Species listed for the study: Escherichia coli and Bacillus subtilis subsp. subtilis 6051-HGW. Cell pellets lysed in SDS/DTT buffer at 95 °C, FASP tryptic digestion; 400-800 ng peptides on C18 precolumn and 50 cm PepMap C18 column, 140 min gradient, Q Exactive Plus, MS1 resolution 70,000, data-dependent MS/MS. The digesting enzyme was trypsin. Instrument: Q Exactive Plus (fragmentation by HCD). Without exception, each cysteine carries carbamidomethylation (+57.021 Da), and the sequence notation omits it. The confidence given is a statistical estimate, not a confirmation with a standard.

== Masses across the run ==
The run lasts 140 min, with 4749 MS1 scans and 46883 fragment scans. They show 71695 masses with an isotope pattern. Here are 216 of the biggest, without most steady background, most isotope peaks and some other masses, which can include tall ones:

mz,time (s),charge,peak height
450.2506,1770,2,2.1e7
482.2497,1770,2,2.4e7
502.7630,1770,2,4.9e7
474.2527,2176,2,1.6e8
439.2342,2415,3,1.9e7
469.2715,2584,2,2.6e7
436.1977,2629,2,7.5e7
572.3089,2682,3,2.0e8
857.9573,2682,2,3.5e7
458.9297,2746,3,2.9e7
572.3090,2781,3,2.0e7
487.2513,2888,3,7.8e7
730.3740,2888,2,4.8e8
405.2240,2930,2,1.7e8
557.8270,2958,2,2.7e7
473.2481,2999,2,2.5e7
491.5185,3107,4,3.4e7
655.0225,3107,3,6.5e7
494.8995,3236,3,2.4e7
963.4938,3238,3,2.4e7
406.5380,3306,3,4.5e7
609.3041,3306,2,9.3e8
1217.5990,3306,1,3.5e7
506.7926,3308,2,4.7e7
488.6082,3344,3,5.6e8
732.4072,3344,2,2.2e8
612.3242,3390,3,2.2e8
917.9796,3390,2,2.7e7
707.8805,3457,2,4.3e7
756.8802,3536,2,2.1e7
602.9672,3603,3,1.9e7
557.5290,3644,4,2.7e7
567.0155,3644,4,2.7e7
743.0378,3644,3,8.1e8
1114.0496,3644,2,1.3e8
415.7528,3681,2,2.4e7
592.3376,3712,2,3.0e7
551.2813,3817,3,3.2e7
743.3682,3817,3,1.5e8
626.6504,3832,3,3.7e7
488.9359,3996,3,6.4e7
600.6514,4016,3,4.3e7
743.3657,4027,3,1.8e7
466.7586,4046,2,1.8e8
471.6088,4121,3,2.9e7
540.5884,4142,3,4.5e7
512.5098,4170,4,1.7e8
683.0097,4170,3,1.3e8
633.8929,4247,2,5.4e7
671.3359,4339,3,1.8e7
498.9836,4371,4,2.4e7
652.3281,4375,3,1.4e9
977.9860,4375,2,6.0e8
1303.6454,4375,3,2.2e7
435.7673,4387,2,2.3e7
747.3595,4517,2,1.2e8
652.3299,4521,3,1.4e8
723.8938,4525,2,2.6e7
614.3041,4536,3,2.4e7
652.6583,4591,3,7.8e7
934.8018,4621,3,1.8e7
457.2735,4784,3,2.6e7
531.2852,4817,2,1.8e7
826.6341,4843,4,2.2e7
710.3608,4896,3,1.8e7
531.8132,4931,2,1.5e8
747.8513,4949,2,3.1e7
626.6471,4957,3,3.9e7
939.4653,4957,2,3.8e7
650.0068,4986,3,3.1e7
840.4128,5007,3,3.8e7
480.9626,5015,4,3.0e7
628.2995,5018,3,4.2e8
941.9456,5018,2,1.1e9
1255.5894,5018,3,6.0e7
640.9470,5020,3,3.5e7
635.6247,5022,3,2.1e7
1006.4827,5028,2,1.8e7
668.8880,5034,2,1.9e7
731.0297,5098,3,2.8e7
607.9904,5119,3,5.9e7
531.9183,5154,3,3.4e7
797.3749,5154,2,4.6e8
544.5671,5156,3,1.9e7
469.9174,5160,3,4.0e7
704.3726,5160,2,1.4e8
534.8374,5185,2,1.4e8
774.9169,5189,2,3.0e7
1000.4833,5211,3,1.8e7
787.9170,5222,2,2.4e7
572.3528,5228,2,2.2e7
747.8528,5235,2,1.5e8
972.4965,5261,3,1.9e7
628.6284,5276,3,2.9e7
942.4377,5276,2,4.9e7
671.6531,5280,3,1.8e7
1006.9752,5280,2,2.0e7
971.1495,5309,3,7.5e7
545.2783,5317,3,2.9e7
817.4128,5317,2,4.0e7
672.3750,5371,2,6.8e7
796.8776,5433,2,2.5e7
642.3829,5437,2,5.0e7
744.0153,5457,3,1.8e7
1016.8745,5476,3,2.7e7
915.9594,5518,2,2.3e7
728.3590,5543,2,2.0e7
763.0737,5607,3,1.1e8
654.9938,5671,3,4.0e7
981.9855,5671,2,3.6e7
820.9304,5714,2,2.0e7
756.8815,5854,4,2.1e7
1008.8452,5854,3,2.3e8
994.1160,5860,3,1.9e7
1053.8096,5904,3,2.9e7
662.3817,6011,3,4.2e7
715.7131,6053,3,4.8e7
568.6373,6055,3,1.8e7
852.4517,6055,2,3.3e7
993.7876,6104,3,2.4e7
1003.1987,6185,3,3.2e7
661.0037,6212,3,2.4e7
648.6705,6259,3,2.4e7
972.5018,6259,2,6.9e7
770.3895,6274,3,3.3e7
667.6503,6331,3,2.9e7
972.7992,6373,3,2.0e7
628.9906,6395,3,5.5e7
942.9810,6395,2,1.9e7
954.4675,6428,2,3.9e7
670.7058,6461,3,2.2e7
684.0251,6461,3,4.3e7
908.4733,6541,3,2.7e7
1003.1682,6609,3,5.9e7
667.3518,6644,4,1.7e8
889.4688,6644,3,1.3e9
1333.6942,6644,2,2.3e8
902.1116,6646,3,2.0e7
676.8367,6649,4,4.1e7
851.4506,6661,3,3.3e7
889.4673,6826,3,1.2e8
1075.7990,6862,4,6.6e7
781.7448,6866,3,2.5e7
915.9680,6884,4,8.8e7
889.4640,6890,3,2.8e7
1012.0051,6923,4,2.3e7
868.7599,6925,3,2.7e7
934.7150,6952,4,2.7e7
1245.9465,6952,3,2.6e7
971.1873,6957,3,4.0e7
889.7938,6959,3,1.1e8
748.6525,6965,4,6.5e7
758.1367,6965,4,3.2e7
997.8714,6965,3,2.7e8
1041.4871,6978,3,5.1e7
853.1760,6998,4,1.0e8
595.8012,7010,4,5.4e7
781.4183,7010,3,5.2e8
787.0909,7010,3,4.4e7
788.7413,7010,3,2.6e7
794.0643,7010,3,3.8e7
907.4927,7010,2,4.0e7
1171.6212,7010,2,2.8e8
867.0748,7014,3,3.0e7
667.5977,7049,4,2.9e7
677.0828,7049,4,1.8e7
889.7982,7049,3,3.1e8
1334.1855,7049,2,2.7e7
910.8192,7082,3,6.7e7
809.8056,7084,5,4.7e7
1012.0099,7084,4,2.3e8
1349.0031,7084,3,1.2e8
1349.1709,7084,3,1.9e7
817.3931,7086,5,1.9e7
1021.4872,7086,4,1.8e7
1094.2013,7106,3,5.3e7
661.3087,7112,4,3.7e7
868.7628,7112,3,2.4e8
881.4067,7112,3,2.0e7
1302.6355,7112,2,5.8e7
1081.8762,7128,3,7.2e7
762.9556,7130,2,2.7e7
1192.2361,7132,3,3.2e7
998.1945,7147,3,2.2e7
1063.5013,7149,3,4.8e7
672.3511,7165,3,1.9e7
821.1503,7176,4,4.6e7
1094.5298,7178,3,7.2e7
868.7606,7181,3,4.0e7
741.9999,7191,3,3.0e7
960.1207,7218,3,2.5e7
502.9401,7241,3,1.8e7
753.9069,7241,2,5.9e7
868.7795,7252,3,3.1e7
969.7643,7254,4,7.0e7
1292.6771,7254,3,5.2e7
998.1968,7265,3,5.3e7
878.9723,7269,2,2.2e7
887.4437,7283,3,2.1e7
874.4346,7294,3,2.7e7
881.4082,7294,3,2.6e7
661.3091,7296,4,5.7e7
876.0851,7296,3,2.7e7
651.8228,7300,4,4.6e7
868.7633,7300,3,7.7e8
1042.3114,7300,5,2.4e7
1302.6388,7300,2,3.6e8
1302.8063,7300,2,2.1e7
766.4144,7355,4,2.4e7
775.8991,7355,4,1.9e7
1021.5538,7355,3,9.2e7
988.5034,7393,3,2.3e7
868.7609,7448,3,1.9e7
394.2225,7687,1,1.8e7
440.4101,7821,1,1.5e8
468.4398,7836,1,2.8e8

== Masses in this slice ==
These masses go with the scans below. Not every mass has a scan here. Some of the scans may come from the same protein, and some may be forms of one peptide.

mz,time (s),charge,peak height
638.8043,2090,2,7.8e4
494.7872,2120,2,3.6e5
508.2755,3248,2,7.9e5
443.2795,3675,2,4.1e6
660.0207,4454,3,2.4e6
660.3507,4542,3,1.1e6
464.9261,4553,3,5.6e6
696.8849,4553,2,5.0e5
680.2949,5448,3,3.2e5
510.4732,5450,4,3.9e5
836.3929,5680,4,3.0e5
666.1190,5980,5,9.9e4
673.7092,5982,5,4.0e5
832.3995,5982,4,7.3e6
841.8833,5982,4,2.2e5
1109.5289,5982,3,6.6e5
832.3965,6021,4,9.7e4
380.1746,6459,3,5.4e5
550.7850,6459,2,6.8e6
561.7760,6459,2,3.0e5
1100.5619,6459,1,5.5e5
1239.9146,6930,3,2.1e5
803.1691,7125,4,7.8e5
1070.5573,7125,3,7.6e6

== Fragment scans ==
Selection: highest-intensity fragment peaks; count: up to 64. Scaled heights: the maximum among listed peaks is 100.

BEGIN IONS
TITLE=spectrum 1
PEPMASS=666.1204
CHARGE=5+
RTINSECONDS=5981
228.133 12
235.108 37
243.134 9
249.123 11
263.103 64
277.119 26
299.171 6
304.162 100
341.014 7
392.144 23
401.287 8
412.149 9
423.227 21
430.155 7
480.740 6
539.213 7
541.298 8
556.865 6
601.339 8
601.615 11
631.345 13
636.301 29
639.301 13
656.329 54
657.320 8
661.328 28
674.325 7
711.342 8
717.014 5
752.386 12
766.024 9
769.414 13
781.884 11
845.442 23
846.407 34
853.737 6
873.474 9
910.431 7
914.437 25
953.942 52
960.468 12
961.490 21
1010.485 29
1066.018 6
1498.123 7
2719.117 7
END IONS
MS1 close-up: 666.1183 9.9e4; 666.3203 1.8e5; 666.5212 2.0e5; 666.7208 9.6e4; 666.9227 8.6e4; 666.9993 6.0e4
Match: IIENADIFDFELSQEDMDKIDALNKDER
Conf.: firm, 99%
Source protein: Glyoxal reductase (yvgN, O32210)
Peak labels: {"y2 +ER": 304.162, "y5 +NKD": 661.328, "y7 +AL": 845.442, "y7++": 423.227, "y8 +D": 960.468, "y8++": 480.740, "y10++ +KI": 601.339, "y13++ +DMD": 781.884, "y14++ +E": 846.407, "y15++ +Q": 910.431, "y16++ +S": 953.942, "y16+++": 636.301, "y17++ +L": 1010.485, "y18+++ +E": 717.014, "y19+++ +F": 766.024, "b5": 541.298, "b6 +D": 656.329, "b7 +I": 769.414, "y18-H2O++": 1066.018, "b6-NH3": 639.301, "b7-NH3": 752.386, "LN internal": 228.133, "FD-CO internal": 235.108, "IE internal": 243.134, "FE-CO internal": 249.123, "FD internal": 263.103, "FE internal": 277.119, "ALN internal": 299.171, "DFE internal": 392.144, "ENAD internal": 430.155, "FDFE internal": 539.213}

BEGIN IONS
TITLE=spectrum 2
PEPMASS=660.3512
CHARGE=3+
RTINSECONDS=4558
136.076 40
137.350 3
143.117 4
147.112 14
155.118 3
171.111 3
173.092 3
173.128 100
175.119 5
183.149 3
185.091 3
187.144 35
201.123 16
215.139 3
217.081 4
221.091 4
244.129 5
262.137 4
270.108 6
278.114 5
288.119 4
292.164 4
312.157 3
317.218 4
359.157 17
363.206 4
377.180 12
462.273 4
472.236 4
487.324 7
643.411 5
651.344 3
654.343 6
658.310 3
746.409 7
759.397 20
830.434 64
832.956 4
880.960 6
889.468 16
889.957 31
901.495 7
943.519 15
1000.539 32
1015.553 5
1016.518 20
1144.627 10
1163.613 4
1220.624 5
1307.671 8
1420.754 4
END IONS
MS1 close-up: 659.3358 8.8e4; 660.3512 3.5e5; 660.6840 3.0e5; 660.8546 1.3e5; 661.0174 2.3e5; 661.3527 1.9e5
Match: SIDTAAIYKN[Deamidated]EEGVGIGIK
Conf.: firm, 99%
Source protein: Glyoxal reductase (yvgN, O32210)
Peak labels: {"y1 +K": 147.112, "y3 +GI": 317.218, "y5 +GI": 487.324, "y7 +GV": 643.411, "y9 +EE": 901.495, "y10 +N[Deamidated]": 1016.518, "y11 +K": 1144.627, "y12 +Y": 1307.671, "y12++": 654.343, "y13 +I": 1420.754, "y14++ +A": 746.409, "y17++ +DTA": 889.957, "b2 +SI": 201.123, "y17-H2O++": 880.960, "a2": 173.128, "GI-CO internal": 143.117, "GI internal": 171.111, "TA internal": 173.092, "DT internal": 217.081, "KN[Deamidated] internal": 244.129, "DTA-H2O internal": 270.108, "DTA internal": 288.119, "YK internal": 292.164, "DTAA internal": 359.157, "Y immonium": 136.076}

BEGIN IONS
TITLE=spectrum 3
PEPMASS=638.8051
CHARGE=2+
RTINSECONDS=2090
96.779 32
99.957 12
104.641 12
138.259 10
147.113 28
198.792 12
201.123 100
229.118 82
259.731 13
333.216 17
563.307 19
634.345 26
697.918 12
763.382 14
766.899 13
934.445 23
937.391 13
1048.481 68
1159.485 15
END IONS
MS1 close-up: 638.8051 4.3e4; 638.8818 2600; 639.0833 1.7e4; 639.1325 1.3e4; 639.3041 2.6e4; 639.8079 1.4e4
Match: VENGNEATESVK
Conf.: firm, 99%
Source protein: Glyoxal reductase (yvgN, O32210)
Peak labels: {"y1 +K": 147.113, "y3 +SV": 333.216, "y5 +TE": 563.307, "y6 +A": 634.345, "y7 +E": 763.382, "y9 +GN": 934.445, "y10 +N": 1048.481, "b2 +VE": 229.118, "a2": 201.123}

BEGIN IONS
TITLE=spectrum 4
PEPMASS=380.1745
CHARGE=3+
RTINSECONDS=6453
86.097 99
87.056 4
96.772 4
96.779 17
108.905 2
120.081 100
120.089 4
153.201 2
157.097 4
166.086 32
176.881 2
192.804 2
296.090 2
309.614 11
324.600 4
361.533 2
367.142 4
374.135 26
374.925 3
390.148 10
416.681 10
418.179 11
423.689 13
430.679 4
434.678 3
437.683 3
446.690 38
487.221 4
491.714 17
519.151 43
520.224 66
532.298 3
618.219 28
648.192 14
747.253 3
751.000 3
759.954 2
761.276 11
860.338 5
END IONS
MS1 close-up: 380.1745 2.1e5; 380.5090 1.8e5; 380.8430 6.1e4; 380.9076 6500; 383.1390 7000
Match: VGPNPDELLF plus a calcium ion in place of two protons (+37.947 Da), site not determined
Conf.: fair, 75%
Source protein: Glyoxal reductase (yvgN, O32210), if the peptide is right
Peak labels: {"y1 +F": 166.086, "b2 +VG": 157.097, "b6": 618.219, "b7 +E": 747.253, "b8 +L": 860.338, "L/I immonium": 86.097, "N immonium": 87.056, "F immonium": 120.081}

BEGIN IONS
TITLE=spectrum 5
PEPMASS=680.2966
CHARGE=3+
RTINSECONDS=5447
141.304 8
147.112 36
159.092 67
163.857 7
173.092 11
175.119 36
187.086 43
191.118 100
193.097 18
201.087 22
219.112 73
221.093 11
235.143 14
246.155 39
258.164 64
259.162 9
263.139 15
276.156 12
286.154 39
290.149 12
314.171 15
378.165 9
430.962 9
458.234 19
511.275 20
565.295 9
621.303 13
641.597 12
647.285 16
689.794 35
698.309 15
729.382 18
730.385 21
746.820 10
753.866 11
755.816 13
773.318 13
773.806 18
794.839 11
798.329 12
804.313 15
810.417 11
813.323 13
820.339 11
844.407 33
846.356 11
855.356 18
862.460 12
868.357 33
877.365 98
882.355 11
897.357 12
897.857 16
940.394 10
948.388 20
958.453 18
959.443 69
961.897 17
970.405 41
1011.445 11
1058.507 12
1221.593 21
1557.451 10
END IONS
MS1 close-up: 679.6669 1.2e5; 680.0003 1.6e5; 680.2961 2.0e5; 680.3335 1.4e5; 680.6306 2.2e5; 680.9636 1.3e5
Match: VWNEDQGYETTLAAFEK and a potassium ion in place of a proton (+37.956 Da), position not fixed by the fragments
Conf.: good, 90%
Source protein: Glyoxal reductase (yvgN, O32210)
Peak labels: {"y1 +K": 147.112, "y2 +E": 276.156, "y5 +AAF": 565.295, "y12++": 698.309, "y13++ +D": 755.816, "y14++ +E": 820.339, "y15++ +N": 877.365, "y16++ +W": 970.405, "b2 +VW": 286.154, "y8-H2O": 862.460, "y12-NH3++": 689.794, "y13-H2O++": 746.820, "y15-H2O++": 868.357, "y16-NH3++": 961.897, "AAF internal": 290.149, "W immonium": 159.092}

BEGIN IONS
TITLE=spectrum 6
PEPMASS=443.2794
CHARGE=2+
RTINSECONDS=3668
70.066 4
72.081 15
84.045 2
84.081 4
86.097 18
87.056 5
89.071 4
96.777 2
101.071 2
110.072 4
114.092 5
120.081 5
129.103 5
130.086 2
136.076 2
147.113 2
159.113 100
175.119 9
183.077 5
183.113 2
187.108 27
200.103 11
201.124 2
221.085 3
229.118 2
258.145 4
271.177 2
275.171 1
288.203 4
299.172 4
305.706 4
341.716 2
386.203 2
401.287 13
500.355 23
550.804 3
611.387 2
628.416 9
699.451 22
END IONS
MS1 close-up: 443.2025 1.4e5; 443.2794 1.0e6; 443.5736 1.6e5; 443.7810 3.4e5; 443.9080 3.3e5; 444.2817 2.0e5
Match: SVAQVILR
Conf.: firm, 99%
Source protein: Glyoxal reductase (yvgN, O32210)
Peak labels: {"y1 +R": 175.119, "y2 +L": 288.203, "y3 +I": 401.287, "y4 +V": 500.355, "y5 +Q": 628.416, "y6 +A": 699.451, "b2 +SV": 187.108, "b3 +A": 258.145, "b4 +Q": 386.203, "y2-NH3": 271.177, "y5-NH3": 611.387, "y6-NH3++": 341.716, "a2": 159.113, "AQ internal": 200.103, "VAQ internal": 299.172, "V immonium": 72.081, "Q-NH3 immonium": 84.045, "L/I immonium": 86.097, "Q immonium": 101.071}

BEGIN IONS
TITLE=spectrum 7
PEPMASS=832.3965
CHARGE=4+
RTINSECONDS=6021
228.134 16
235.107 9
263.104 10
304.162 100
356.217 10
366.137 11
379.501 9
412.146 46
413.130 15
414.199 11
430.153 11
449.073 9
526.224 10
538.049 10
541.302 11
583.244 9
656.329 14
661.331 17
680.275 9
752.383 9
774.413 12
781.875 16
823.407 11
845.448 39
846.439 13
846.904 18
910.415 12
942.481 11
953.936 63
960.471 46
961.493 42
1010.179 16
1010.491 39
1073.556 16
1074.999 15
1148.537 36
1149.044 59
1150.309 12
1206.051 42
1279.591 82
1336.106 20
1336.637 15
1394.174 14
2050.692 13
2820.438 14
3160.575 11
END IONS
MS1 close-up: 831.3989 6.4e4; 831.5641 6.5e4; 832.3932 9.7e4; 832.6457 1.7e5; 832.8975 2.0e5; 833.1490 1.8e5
The same neutral mass as scan 1, at another charge. Recurring here: scan 1's y2, y5, y7, y8, y13++, y15++, y16++ and y17++.
Match: IIENADIFDFELSQEDMDKIDALNKDER
Conf.: firm, 99%
Source protein: Glyoxal reductase (yvgN, O32210)
Peak labels: {"y2 +ER": 304.162, "y5 +NKD": 661.331, "y6 +L": 774.413, "y7 +A": 845.448, "y8 +D": 960.471, "y9 +I": 1073.556, "y13++": 781.875, "y15++ +QE": 910.415, "y16++ +S": 953.936, "y17++ +L": 1010.491, "y18++ +E": 1074.999, "y19++ +F": 1148.537, "y20++ +D": 1206.051, "y21++ +F": 1279.591, "y22++ +I": 1336.106, "b3 +IIE": 356.217, "b5 +NA": 541.302, "b6 +D": 656.329, "y8-H2O": 942.481, "b7-NH3": 752.383, "LN internal": 228.134, "FD-CO internal": 235.107, "FD internal": 263.104, "NADI internal": 414.199, "ENAD internal": 430.153, "y19++ isotope": 1149.044}

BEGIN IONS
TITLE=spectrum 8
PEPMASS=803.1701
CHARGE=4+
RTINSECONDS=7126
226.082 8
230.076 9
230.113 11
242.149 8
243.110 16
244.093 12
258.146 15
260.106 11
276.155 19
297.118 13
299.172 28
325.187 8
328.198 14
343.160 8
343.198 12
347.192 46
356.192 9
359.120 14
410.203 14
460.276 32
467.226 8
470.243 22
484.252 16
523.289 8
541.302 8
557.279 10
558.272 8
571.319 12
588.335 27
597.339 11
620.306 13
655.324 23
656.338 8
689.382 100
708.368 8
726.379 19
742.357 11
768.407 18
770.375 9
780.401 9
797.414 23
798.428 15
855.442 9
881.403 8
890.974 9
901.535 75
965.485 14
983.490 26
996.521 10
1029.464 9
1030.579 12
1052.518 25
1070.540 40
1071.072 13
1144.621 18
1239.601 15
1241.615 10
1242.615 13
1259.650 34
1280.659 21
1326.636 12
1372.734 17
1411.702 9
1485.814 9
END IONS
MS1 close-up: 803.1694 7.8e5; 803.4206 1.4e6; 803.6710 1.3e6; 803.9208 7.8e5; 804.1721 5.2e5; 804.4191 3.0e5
Match: GQGIQLEAWSPLMQGQLLDNEVLTQIAEK
Conf.: firm, 99%
Source protein: Glyoxal reductase (yvgN, O32210)
Peak labels: {"y2 +EK": 276.155, "y3 +A": 347.192, "y4 +I": 460.276, "y5 +Q": 588.335, "y6 +T": 689.382, "y8 +VL": 901.535, "y9 +E": 1030.579, "y10 +N": 1144.621, "y11 +D": 1259.650, "y12 +L": 1372.734, "y13 +L": 1485.814, "b3 +GQG": 243.110, "b4 +I": 356.192, "b5 +Q": 484.252, "b6 +L": 597.339, "b7 +E": 726.379, "b8 +A": 797.414, "b9 +W": 983.490, "b12 +SPL": 1280.659, "b13 +M": 1411.702, "y2-H2O": 258.146, "y11-NH3": 1242.615, "y14-H2O++": 798.428, "y16-H2O++": 890.974, "b3-NH3": 226.082, "b5-NH3": 467.226, "b7-H2O": 708.368, "b10-H2O": 1052.518, "a4": 328.198, "DN internal": 230.076, "TQ internal": 230.113, "IQ internal": 242.149, "NE internal": 244.093, "MQ internal": 260.106, "QGI internal": 299.172, "LTQ-H2O internal": 325.187, "LDN internal": 343.160, "LTQ internal": 343.198, "DNE internal": 359.120, "PLMQ internal": 470.243, "PLMQGQ internal": 655.324}

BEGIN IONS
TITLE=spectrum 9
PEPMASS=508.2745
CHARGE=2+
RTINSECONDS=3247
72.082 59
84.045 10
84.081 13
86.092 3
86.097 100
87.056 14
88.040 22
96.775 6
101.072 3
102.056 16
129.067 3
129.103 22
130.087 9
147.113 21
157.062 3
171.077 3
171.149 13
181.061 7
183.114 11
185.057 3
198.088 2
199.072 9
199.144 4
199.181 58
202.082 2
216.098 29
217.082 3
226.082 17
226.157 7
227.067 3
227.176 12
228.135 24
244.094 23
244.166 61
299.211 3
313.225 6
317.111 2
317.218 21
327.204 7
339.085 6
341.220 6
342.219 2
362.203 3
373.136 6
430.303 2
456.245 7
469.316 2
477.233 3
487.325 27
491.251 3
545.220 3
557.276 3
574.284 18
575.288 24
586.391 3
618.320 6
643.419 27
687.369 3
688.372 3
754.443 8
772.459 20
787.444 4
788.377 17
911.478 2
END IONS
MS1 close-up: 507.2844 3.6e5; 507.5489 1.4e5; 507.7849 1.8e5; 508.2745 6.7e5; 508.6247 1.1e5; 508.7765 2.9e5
Against scan 2, this peptide measures about 963.50 Da lighter. The peaks in common include scan 2's y1, y3, y5 and y7.
Match: NEEGVGIGIK
Conf.: firm, 99%
Source protein: Glyoxal reductase (yvgN, O32210)
Peak labels: {"y1 +K": 147.113, "y3 +GI": 317.218, "y4 +I": 430.303, "y5 +G": 487.325, "y5++": 244.166, "y6 +V": 586.391, "y7 +G": 643.419, "y8 +E": 772.459, "b2 +NE": 244.094, "b3 +E": 373.136, "y1-H2O": 129.103, "y1-NH3": 130.087, "y3-H2O": 299.211, "y8-H2O": 754.443, "b2-H2O": 226.082, "b2-NH3": 227.067, "a1": 87.056, "a2": 216.098, "GIG internal": 228.135, "GVGI internal": 327.204, "GIGI internal": 341.220, "V immonium": 72.082, "E-H2O immonium": 84.045, "K-NH3 immonium": 84.081, "L/I immonium": 86.097, "E immonium": 102.056}

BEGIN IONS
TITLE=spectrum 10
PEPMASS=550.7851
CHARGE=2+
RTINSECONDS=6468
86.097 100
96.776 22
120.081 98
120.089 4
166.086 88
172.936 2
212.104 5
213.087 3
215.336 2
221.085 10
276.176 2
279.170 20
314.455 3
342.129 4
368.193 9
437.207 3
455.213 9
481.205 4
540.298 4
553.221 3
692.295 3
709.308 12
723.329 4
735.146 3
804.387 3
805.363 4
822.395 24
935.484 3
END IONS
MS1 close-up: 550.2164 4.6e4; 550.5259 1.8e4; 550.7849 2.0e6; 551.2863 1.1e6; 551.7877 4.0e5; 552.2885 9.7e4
Match: VGPNPDELLF
Conf.: good, 90%
Source protein: Glyoxal reductase (yvgN, O32210)
Peak labels: {"y1 +F": 166.086, "y2 +L": 279.170, "b4": 368.193, "b7 +PDE": 709.308, "b8 +L": 822.395, "b9 +L": 935.484, "b7-NH3": 692.295, "b8-H2O": 804.387, "PN internal": 212.104, "PD internal": 213.087, "PDE internal": 342.129, "PDEL internal": 455.213, "L/I immonium": 86.097, "F immonium": 120.081}

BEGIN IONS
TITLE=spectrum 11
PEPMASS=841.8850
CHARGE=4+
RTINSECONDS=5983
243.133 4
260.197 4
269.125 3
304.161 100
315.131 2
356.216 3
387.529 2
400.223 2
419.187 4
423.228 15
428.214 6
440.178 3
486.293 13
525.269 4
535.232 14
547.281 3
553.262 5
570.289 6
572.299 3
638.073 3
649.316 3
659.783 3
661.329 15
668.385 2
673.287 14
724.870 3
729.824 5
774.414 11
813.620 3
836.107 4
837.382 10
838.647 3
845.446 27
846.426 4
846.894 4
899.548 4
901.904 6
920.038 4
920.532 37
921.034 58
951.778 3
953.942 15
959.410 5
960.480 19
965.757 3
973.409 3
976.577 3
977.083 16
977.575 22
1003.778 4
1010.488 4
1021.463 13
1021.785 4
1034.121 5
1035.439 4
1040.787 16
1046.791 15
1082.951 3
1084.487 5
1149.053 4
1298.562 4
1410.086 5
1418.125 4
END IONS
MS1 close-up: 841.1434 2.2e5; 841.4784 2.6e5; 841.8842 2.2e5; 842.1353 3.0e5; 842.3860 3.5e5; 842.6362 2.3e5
Against scan 1, the neutral mass is about 37.95 Da heavier. Recurring here: that scan's y2, y5, y7, y7++, y8, y16++ and y17++.
Match: IIENADIFDFELSQEDMDKIDALNKDER plus a calcium ion in place of two protons (+37.947 Da), site not determined
Conf.: good, 90%
Source protein: Glyoxal reductase (yvgN, O32210)
Peak labels: {"y2 +ER": 304.161, "y3 +D": 419.187, "y4 +K": 547.281, "y5 +N": 661.329, "y6 +L": 774.414, "y7 +A": 845.446, "y7++": 423.228, "y8 +D": 960.480, "y16++": 953.942, "y17++ +L": 1010.488, "y21++": 1298.562, "y24+++ +ADI": 965.757, "y25+++ +N": 1003.778, "y26+++ +E": 1046.791, "y27+++ +I": 1084.487, "y27++++": 813.620, "b3 +IIE": 356.216, "y15-NH3++": 901.904, "parent-H2O++++": 837.382, "IE internal": 243.133, "ENA internal": 315.131, "IENA internal": 428.214}

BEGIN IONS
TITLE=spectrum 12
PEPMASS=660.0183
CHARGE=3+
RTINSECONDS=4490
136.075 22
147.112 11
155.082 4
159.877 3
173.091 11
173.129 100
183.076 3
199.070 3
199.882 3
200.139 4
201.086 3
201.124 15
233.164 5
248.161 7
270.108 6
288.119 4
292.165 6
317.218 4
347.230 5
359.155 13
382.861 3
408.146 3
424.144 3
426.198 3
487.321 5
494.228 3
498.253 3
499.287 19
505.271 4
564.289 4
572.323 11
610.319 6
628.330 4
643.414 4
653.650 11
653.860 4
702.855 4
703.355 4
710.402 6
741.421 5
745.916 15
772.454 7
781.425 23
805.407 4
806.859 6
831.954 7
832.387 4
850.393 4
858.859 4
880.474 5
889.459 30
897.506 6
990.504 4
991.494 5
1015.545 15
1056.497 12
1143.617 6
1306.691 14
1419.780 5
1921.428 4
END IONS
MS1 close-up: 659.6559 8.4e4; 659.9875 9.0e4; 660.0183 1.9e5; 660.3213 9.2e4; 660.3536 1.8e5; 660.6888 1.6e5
Relative to scan 2, the neutral mass is about 1.00 Da lighter. The peaks in common include that scan's b2, y1, y3, y5 and y7. Shifted by that mass, divided by the ion's charge: that scan's y11 to 1143.617, y12 to 1306.691, y12++ to 653.860, y13 to 1419.780, y14++ to 745.916.
Match: SIDTAAIYKNEEGVGIGIK
Conf.: firm, 99%
Source protein: Glyoxal reductase (yvgN, O32210)
Peak labels: {"y1 +K": 147.112, "y3 +GI": 317.218, "y5 +GI": 487.321, "y7 +GV": 643.414, "y8 +E": 772.454, "y10 +NE": 1015.545, "y11 +K": 1143.617, "y11++": 572.323, "y12 +Y": 1306.691, "y12++": 653.860, "y13 +I": 1419.780, "y13++": 710.402, "y14++ +A": 745.916, "y15++ +A": 781.425, "y16++ +T": 831.954, "y17++ +D": 889.459, "b2 +SI": 201.124, "y17-H2O++": 880.474, "a2": 173.129, "TA-H2O internal": 155.082, "TA internal": 173.091, "DTA-H2O internal": 270.108, "DTA internal": 288.119, "YK internal": 292.165, "DTAA internal": 359.155, "Y immonium": 136.075}

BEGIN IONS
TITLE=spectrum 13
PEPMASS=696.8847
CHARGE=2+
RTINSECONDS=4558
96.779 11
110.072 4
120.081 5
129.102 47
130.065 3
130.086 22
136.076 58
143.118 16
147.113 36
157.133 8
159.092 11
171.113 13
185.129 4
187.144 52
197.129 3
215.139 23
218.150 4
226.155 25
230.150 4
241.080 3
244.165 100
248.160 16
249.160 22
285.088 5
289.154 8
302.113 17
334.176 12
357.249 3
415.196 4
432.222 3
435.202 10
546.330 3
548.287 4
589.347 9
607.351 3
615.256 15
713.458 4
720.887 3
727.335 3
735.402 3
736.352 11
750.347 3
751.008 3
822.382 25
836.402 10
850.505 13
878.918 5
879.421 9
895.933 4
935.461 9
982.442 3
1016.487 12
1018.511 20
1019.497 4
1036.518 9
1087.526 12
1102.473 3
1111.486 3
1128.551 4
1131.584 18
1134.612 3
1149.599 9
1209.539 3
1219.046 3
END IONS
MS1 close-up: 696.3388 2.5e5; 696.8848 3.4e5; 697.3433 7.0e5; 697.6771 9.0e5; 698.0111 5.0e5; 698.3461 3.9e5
Match: WDLQHGVVTIPK
Conf.: firm, 99%
Source protein: Glyoxal reductase (yvgN, O32210)
Peak labels: {"y1 +K": 147.113, "y2 +P": 244.165, "y3 +I": 357.249, "y7": 713.458, "y8 +H": 850.505, "y10++ +LQ": 546.330, "b2 +WD": 302.113, "b3 +L": 415.196, "b7": 836.402, "b8 +V": 935.461, "b9 +T": 1036.518, "b10 +I": 1149.599, "y1-H2O": 129.102, "y1-NH3": 130.086, "y2-H2O": 226.155, "b9-H2O": 1018.511, "b9-NH3": 1019.497, "b10-H2O": 1131.584, "H immonium": 110.072, "W immonium": 159.092}

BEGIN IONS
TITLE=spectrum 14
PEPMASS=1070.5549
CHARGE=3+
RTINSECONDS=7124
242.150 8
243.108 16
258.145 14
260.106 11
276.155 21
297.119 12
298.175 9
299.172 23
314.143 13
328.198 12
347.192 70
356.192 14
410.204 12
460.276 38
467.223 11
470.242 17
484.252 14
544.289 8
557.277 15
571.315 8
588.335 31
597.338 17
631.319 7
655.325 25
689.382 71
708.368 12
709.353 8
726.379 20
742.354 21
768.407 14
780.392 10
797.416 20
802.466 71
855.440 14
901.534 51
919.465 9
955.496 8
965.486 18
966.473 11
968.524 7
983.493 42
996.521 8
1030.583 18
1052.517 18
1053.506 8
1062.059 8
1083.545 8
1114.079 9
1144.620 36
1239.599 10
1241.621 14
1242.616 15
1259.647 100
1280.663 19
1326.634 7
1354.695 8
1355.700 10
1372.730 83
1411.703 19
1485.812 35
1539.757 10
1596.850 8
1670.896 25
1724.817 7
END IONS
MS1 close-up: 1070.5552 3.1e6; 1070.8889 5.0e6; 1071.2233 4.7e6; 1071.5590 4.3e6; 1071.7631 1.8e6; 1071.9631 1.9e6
The same neutral mass as scan 8, in a different charge state and at about the same time. Shared peaks include that scan's y5, y6, y8, y9, y10, y11, y12 and y13.
Match: GQGIQLEAWSPLMQGQLLDNEVLTQIAEK
Conf.: firm, 99%
Source protein: Glyoxal reductase (yvgN, O32210)
Peak labels: {"y2 +EK": 276.155, "y3 +A": 347.192, "y4 +I": 460.276, "y5 +Q": 588.335, "y6 +T": 689.382, "y7 +L": 802.466, "y8 +V": 901.534, "y9 +E": 1030.583, "y10 +N": 1144.620, "y11 +D": 1259.647, "y12 +L": 1372.730, "y13 +L": 1485.812, "y15 +GQ": 1670.896, "y20++": 1114.079, "b3 +GQG": 243.108, "b4 +I": 356.192, "b5 +Q": 484.252, "b6 +L": 597.338, "b7 +E": 726.379, "b8 +A": 797.416, "b9 +W": 983.493, "b12 +SPL": 1280.663, "b13 +M": 1411.703, "b14 +Q": 1539.757, "y2-H2O": 258.145, "y11-NH3": 1242.616, "y12-NH3": 1355.700, "y14-NH3": 1596.850, "y19-NH3++": 1062.059, "b5-NH3": 467.223, "b7-H2O": 708.368, "b7-NH3": 709.353, "b8-NH3": 780.392, "b9-NH3": 966.473, "b10-H2O": 1052.517, "b10-NH3": 1053.506, "a4": 328.198, "a9": 955.496, "IQ internal": 242.150, "MQ internal": 260.106, "SPL internal": 298.175, "QGI internal": 299.172, "QGQ internal": 314.143, "PLMQ internal": 470.242, "PLMQGQ internal": 655.325}

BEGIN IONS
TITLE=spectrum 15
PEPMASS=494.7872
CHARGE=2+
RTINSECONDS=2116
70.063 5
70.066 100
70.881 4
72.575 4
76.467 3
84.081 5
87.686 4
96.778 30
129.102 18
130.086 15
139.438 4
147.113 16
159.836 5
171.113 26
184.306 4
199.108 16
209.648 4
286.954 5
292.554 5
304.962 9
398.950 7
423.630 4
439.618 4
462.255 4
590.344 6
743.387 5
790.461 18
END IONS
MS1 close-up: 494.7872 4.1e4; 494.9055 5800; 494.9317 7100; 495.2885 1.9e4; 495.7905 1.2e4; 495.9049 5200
Match: PTSLKDTVK
Conf.: firm, 99%
Source protein: Glyoxal reductase (yvgN, O32210)
Peak labels: {"y1 +K": 147.113, "y4 +DTV": 462.255, "y5 +K": 590.344, "y7 +SL": 790.461, "b2 +PT": 199.108, "b7": 743.387, "y1-H2O": 129.102, "y1-NH3": 130.086, "a2": 171.113, "P immonium": 70.066, "K-NH3 immonium": 84.081}

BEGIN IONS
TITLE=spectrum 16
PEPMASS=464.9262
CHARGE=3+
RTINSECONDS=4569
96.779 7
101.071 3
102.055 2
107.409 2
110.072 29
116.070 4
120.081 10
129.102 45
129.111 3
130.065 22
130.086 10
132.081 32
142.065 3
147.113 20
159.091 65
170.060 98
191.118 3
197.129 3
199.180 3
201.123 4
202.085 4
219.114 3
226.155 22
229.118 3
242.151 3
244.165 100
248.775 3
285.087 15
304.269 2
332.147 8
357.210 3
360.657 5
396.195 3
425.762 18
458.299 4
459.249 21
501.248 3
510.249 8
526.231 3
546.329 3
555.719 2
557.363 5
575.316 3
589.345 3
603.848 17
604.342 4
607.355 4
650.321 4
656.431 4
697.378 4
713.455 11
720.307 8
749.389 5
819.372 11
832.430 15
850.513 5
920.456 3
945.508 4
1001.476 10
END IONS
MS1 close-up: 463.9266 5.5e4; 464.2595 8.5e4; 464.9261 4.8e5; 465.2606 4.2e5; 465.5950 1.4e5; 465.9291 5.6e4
The same neutral mass as scan 13, at another charge and at about the same time. Recurring here: that scan's y1, y2, y7, y8 and y10++.
Match: WDLQHGVVTIPK
Conf.: firm, 99%
Source protein: Glyoxal reductase (yvgN, O32210)
Peak labels: {"y1 +K": 147.113, "y2 +P": 244.165, "y4 +TI": 458.299, "y5 +V": 557.363, "y6 +V": 656.431, "y7 +G": 713.455, "y8 +H": 850.513, "y8++": 425.762, "y10++ +LQ": 546.329, "y11++ +D": 603.848, "b10++": 575.316, "y1-H2O": 129.102, "y1-NH3": 130.086, "y2-H2O": 226.155, "b4-NH3": 526.231, "b5-NH3++": 332.147, "b6-NH3": 720.307, "b6-NH3++": 360.657, "b7-NH3": 819.372, "b9-NH3++": 510.249, "parent-NH3+++": 459.249, "VT internal": 201.123, "DL internal": 229.118, "LQ internal": 242.151, "GVVT internal": 357.210, "Q immonium": 101.071, "H immonium": 110.072, "W immonium": 159.091}

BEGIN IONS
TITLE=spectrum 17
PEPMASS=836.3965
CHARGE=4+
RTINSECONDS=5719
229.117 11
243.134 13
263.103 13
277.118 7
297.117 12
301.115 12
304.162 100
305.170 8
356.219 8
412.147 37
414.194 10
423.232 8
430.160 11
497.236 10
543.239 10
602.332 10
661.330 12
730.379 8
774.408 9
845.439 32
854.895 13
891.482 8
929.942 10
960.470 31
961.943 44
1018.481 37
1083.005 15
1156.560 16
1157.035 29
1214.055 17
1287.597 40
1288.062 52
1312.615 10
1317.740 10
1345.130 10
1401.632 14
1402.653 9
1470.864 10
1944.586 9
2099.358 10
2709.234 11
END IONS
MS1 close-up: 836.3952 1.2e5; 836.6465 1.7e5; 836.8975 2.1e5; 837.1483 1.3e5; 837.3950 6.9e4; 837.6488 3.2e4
Relative to scan 1, the neutral mass is about 15.99 Da heavier. Recurring here: scan 1's y2, y5, y7, y7++ and y8. Shifted by that mass, divided by the ion's charge: that scan's y16++ to 961.943, y17++ to 1018.481.
Match: IIENADIFDFELSQEDM[Oxidation]DKIDALNKDER
Conf.: good, 90%
Source protein: Glyoxal reductase (yvgN, O32210)
Peak labels: {"y2 +ER": 304.162, "y5 +NKD": 661.330, "y6 +L": 774.408, "y7 +A": 845.439, "y7++": 423.232, "y8 +D": 960.470, "y16++": 961.943, "y17++ +L": 1018.481, "y18++ +E": 1083.005, "y19++ +F": 1156.560, "y20++ +D": 1214.055, "y21++ +F": 1287.597, "y23++ +DI": 1401.632, "b3 +IIE": 356.219, "y16-CH4SO++": 929.942, "DI internal": 229.117, "IE internal": 243.134, "FD internal": 263.103, "FE internal": 277.118, "NAD internal": 301.115, "ENAD internal": 430.160}

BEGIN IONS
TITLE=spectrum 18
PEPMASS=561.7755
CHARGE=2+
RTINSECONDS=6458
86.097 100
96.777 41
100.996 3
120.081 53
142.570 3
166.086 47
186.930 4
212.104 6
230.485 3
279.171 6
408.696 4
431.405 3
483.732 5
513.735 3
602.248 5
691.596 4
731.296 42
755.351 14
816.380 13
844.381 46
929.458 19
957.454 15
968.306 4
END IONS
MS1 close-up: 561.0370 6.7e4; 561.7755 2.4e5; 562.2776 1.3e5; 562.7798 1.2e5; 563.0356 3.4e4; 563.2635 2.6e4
Compared with scan 10, the neutral mass is about 21.98 Da heavier. The peaks in common include scan 10's y1 and y2. Moved by the same mass: that scan's b7 to 731.296, b8 to 844.381, b9 to 957.454.
Match: VGPNPDELLF with a sodium ion in place of a proton (+21.982 Da) (unlocalised)
Conf.: good, 90%
Source protein: Glyoxal reductase (yvgN, O32210)
Peak labels: {"y1 +F": 166.086, "y2 +L": 279.171, "y6": 755.351, "b6": 602.248, "b7 +E": 731.296, "b8 +L": 844.381, "b9 +L": 957.454, "a8": 816.380, "PN internal": 212.104, "L/I immonium": 86.097, "F immonium": 120.081}

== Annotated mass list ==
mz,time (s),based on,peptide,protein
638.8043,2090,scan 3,VENGNEATESVK,yvgN
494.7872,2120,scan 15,PTSLKDTVK,yvgN
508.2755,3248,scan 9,NEEGVGIGIK,yvgN
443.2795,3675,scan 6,SVAQVILR,yvgN
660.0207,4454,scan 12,SIDTAAIYKNEEGVGIGIK,yvgN
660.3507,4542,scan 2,SIDTAAIYKN[Deamidated]EEGVGIGIK,yvgN
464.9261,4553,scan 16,WDLQHGVVTIPK,yvgN
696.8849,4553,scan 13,WDLQHGVVTIPK,yvgN
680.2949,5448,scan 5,"VWNEDQGYETTLAAFEK plus a potassium ion in place of a proton (+37.956 Da), site not determined",yvgN
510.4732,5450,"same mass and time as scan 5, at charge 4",VWNEDQGYETTLAAFEK + a potassium ion in place of a proton (+37.956 Da) (site open),yvgN
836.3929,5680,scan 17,IIENADIFDFELSQEDM[Oxidation]DKIDALNKDER,yvgN
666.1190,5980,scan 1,IIENADIFDFELSQEDMDKIDALNKDER,yvgN
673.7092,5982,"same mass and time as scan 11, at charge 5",IIENADIFDFELSQEDMDKIDALNKDER with a calcium ion in place of two protons (+37.947 Da) (unlocalised),yvgN
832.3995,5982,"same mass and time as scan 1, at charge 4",IIENADIFDFELSQEDMDKIDALNKDER,yvgN
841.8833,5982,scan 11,"IIENADIFDFELSQEDMDKIDALNKDER, carrying a calcium ion in place of two protons (+37.947 Da) at an undetermined site",yvgN
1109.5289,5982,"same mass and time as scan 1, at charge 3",IIENADIFDFELSQEDMDKIDALNKDER,yvgN
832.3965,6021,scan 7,IIENADIFDFELSQEDMDKIDALNKDER,yvgN
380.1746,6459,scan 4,"VGPNPDELLF and a calcium ion in place of two protons (+37.947 Da), position not fixed by the fragments (uncertain)","yvgN, if the peptide is right"
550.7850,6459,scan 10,VGPNPDELLF,yvgN
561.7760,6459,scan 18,"VGPNPDELLF and a sodium ion in place of a proton (+21.982 Da), position not fixed by the fragments",yvgN
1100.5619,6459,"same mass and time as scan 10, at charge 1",VGPNPDELLF,yvgN
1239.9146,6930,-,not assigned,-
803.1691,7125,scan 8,GQGIQLEAWSPLMQGQLLDNEVLTQIAEK,yvgN
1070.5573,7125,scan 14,GQGIQLEAWSPLMQGQLLDNEVLTQIAEK,yvgN

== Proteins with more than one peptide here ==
- Scans 1, 2, 3, 5, 6, 7, 8, 9, 10, 11, 12, 13, 14, 15, 16, 17 and 18: 10 peptides of Glyoxal reductase (yvgN, O32210). These scans cover residues 2-10, 27-38, 47-65, 80-96, 181-209, 213-232 and 239-276 of its 276 residues. Scan 4 may belong here too.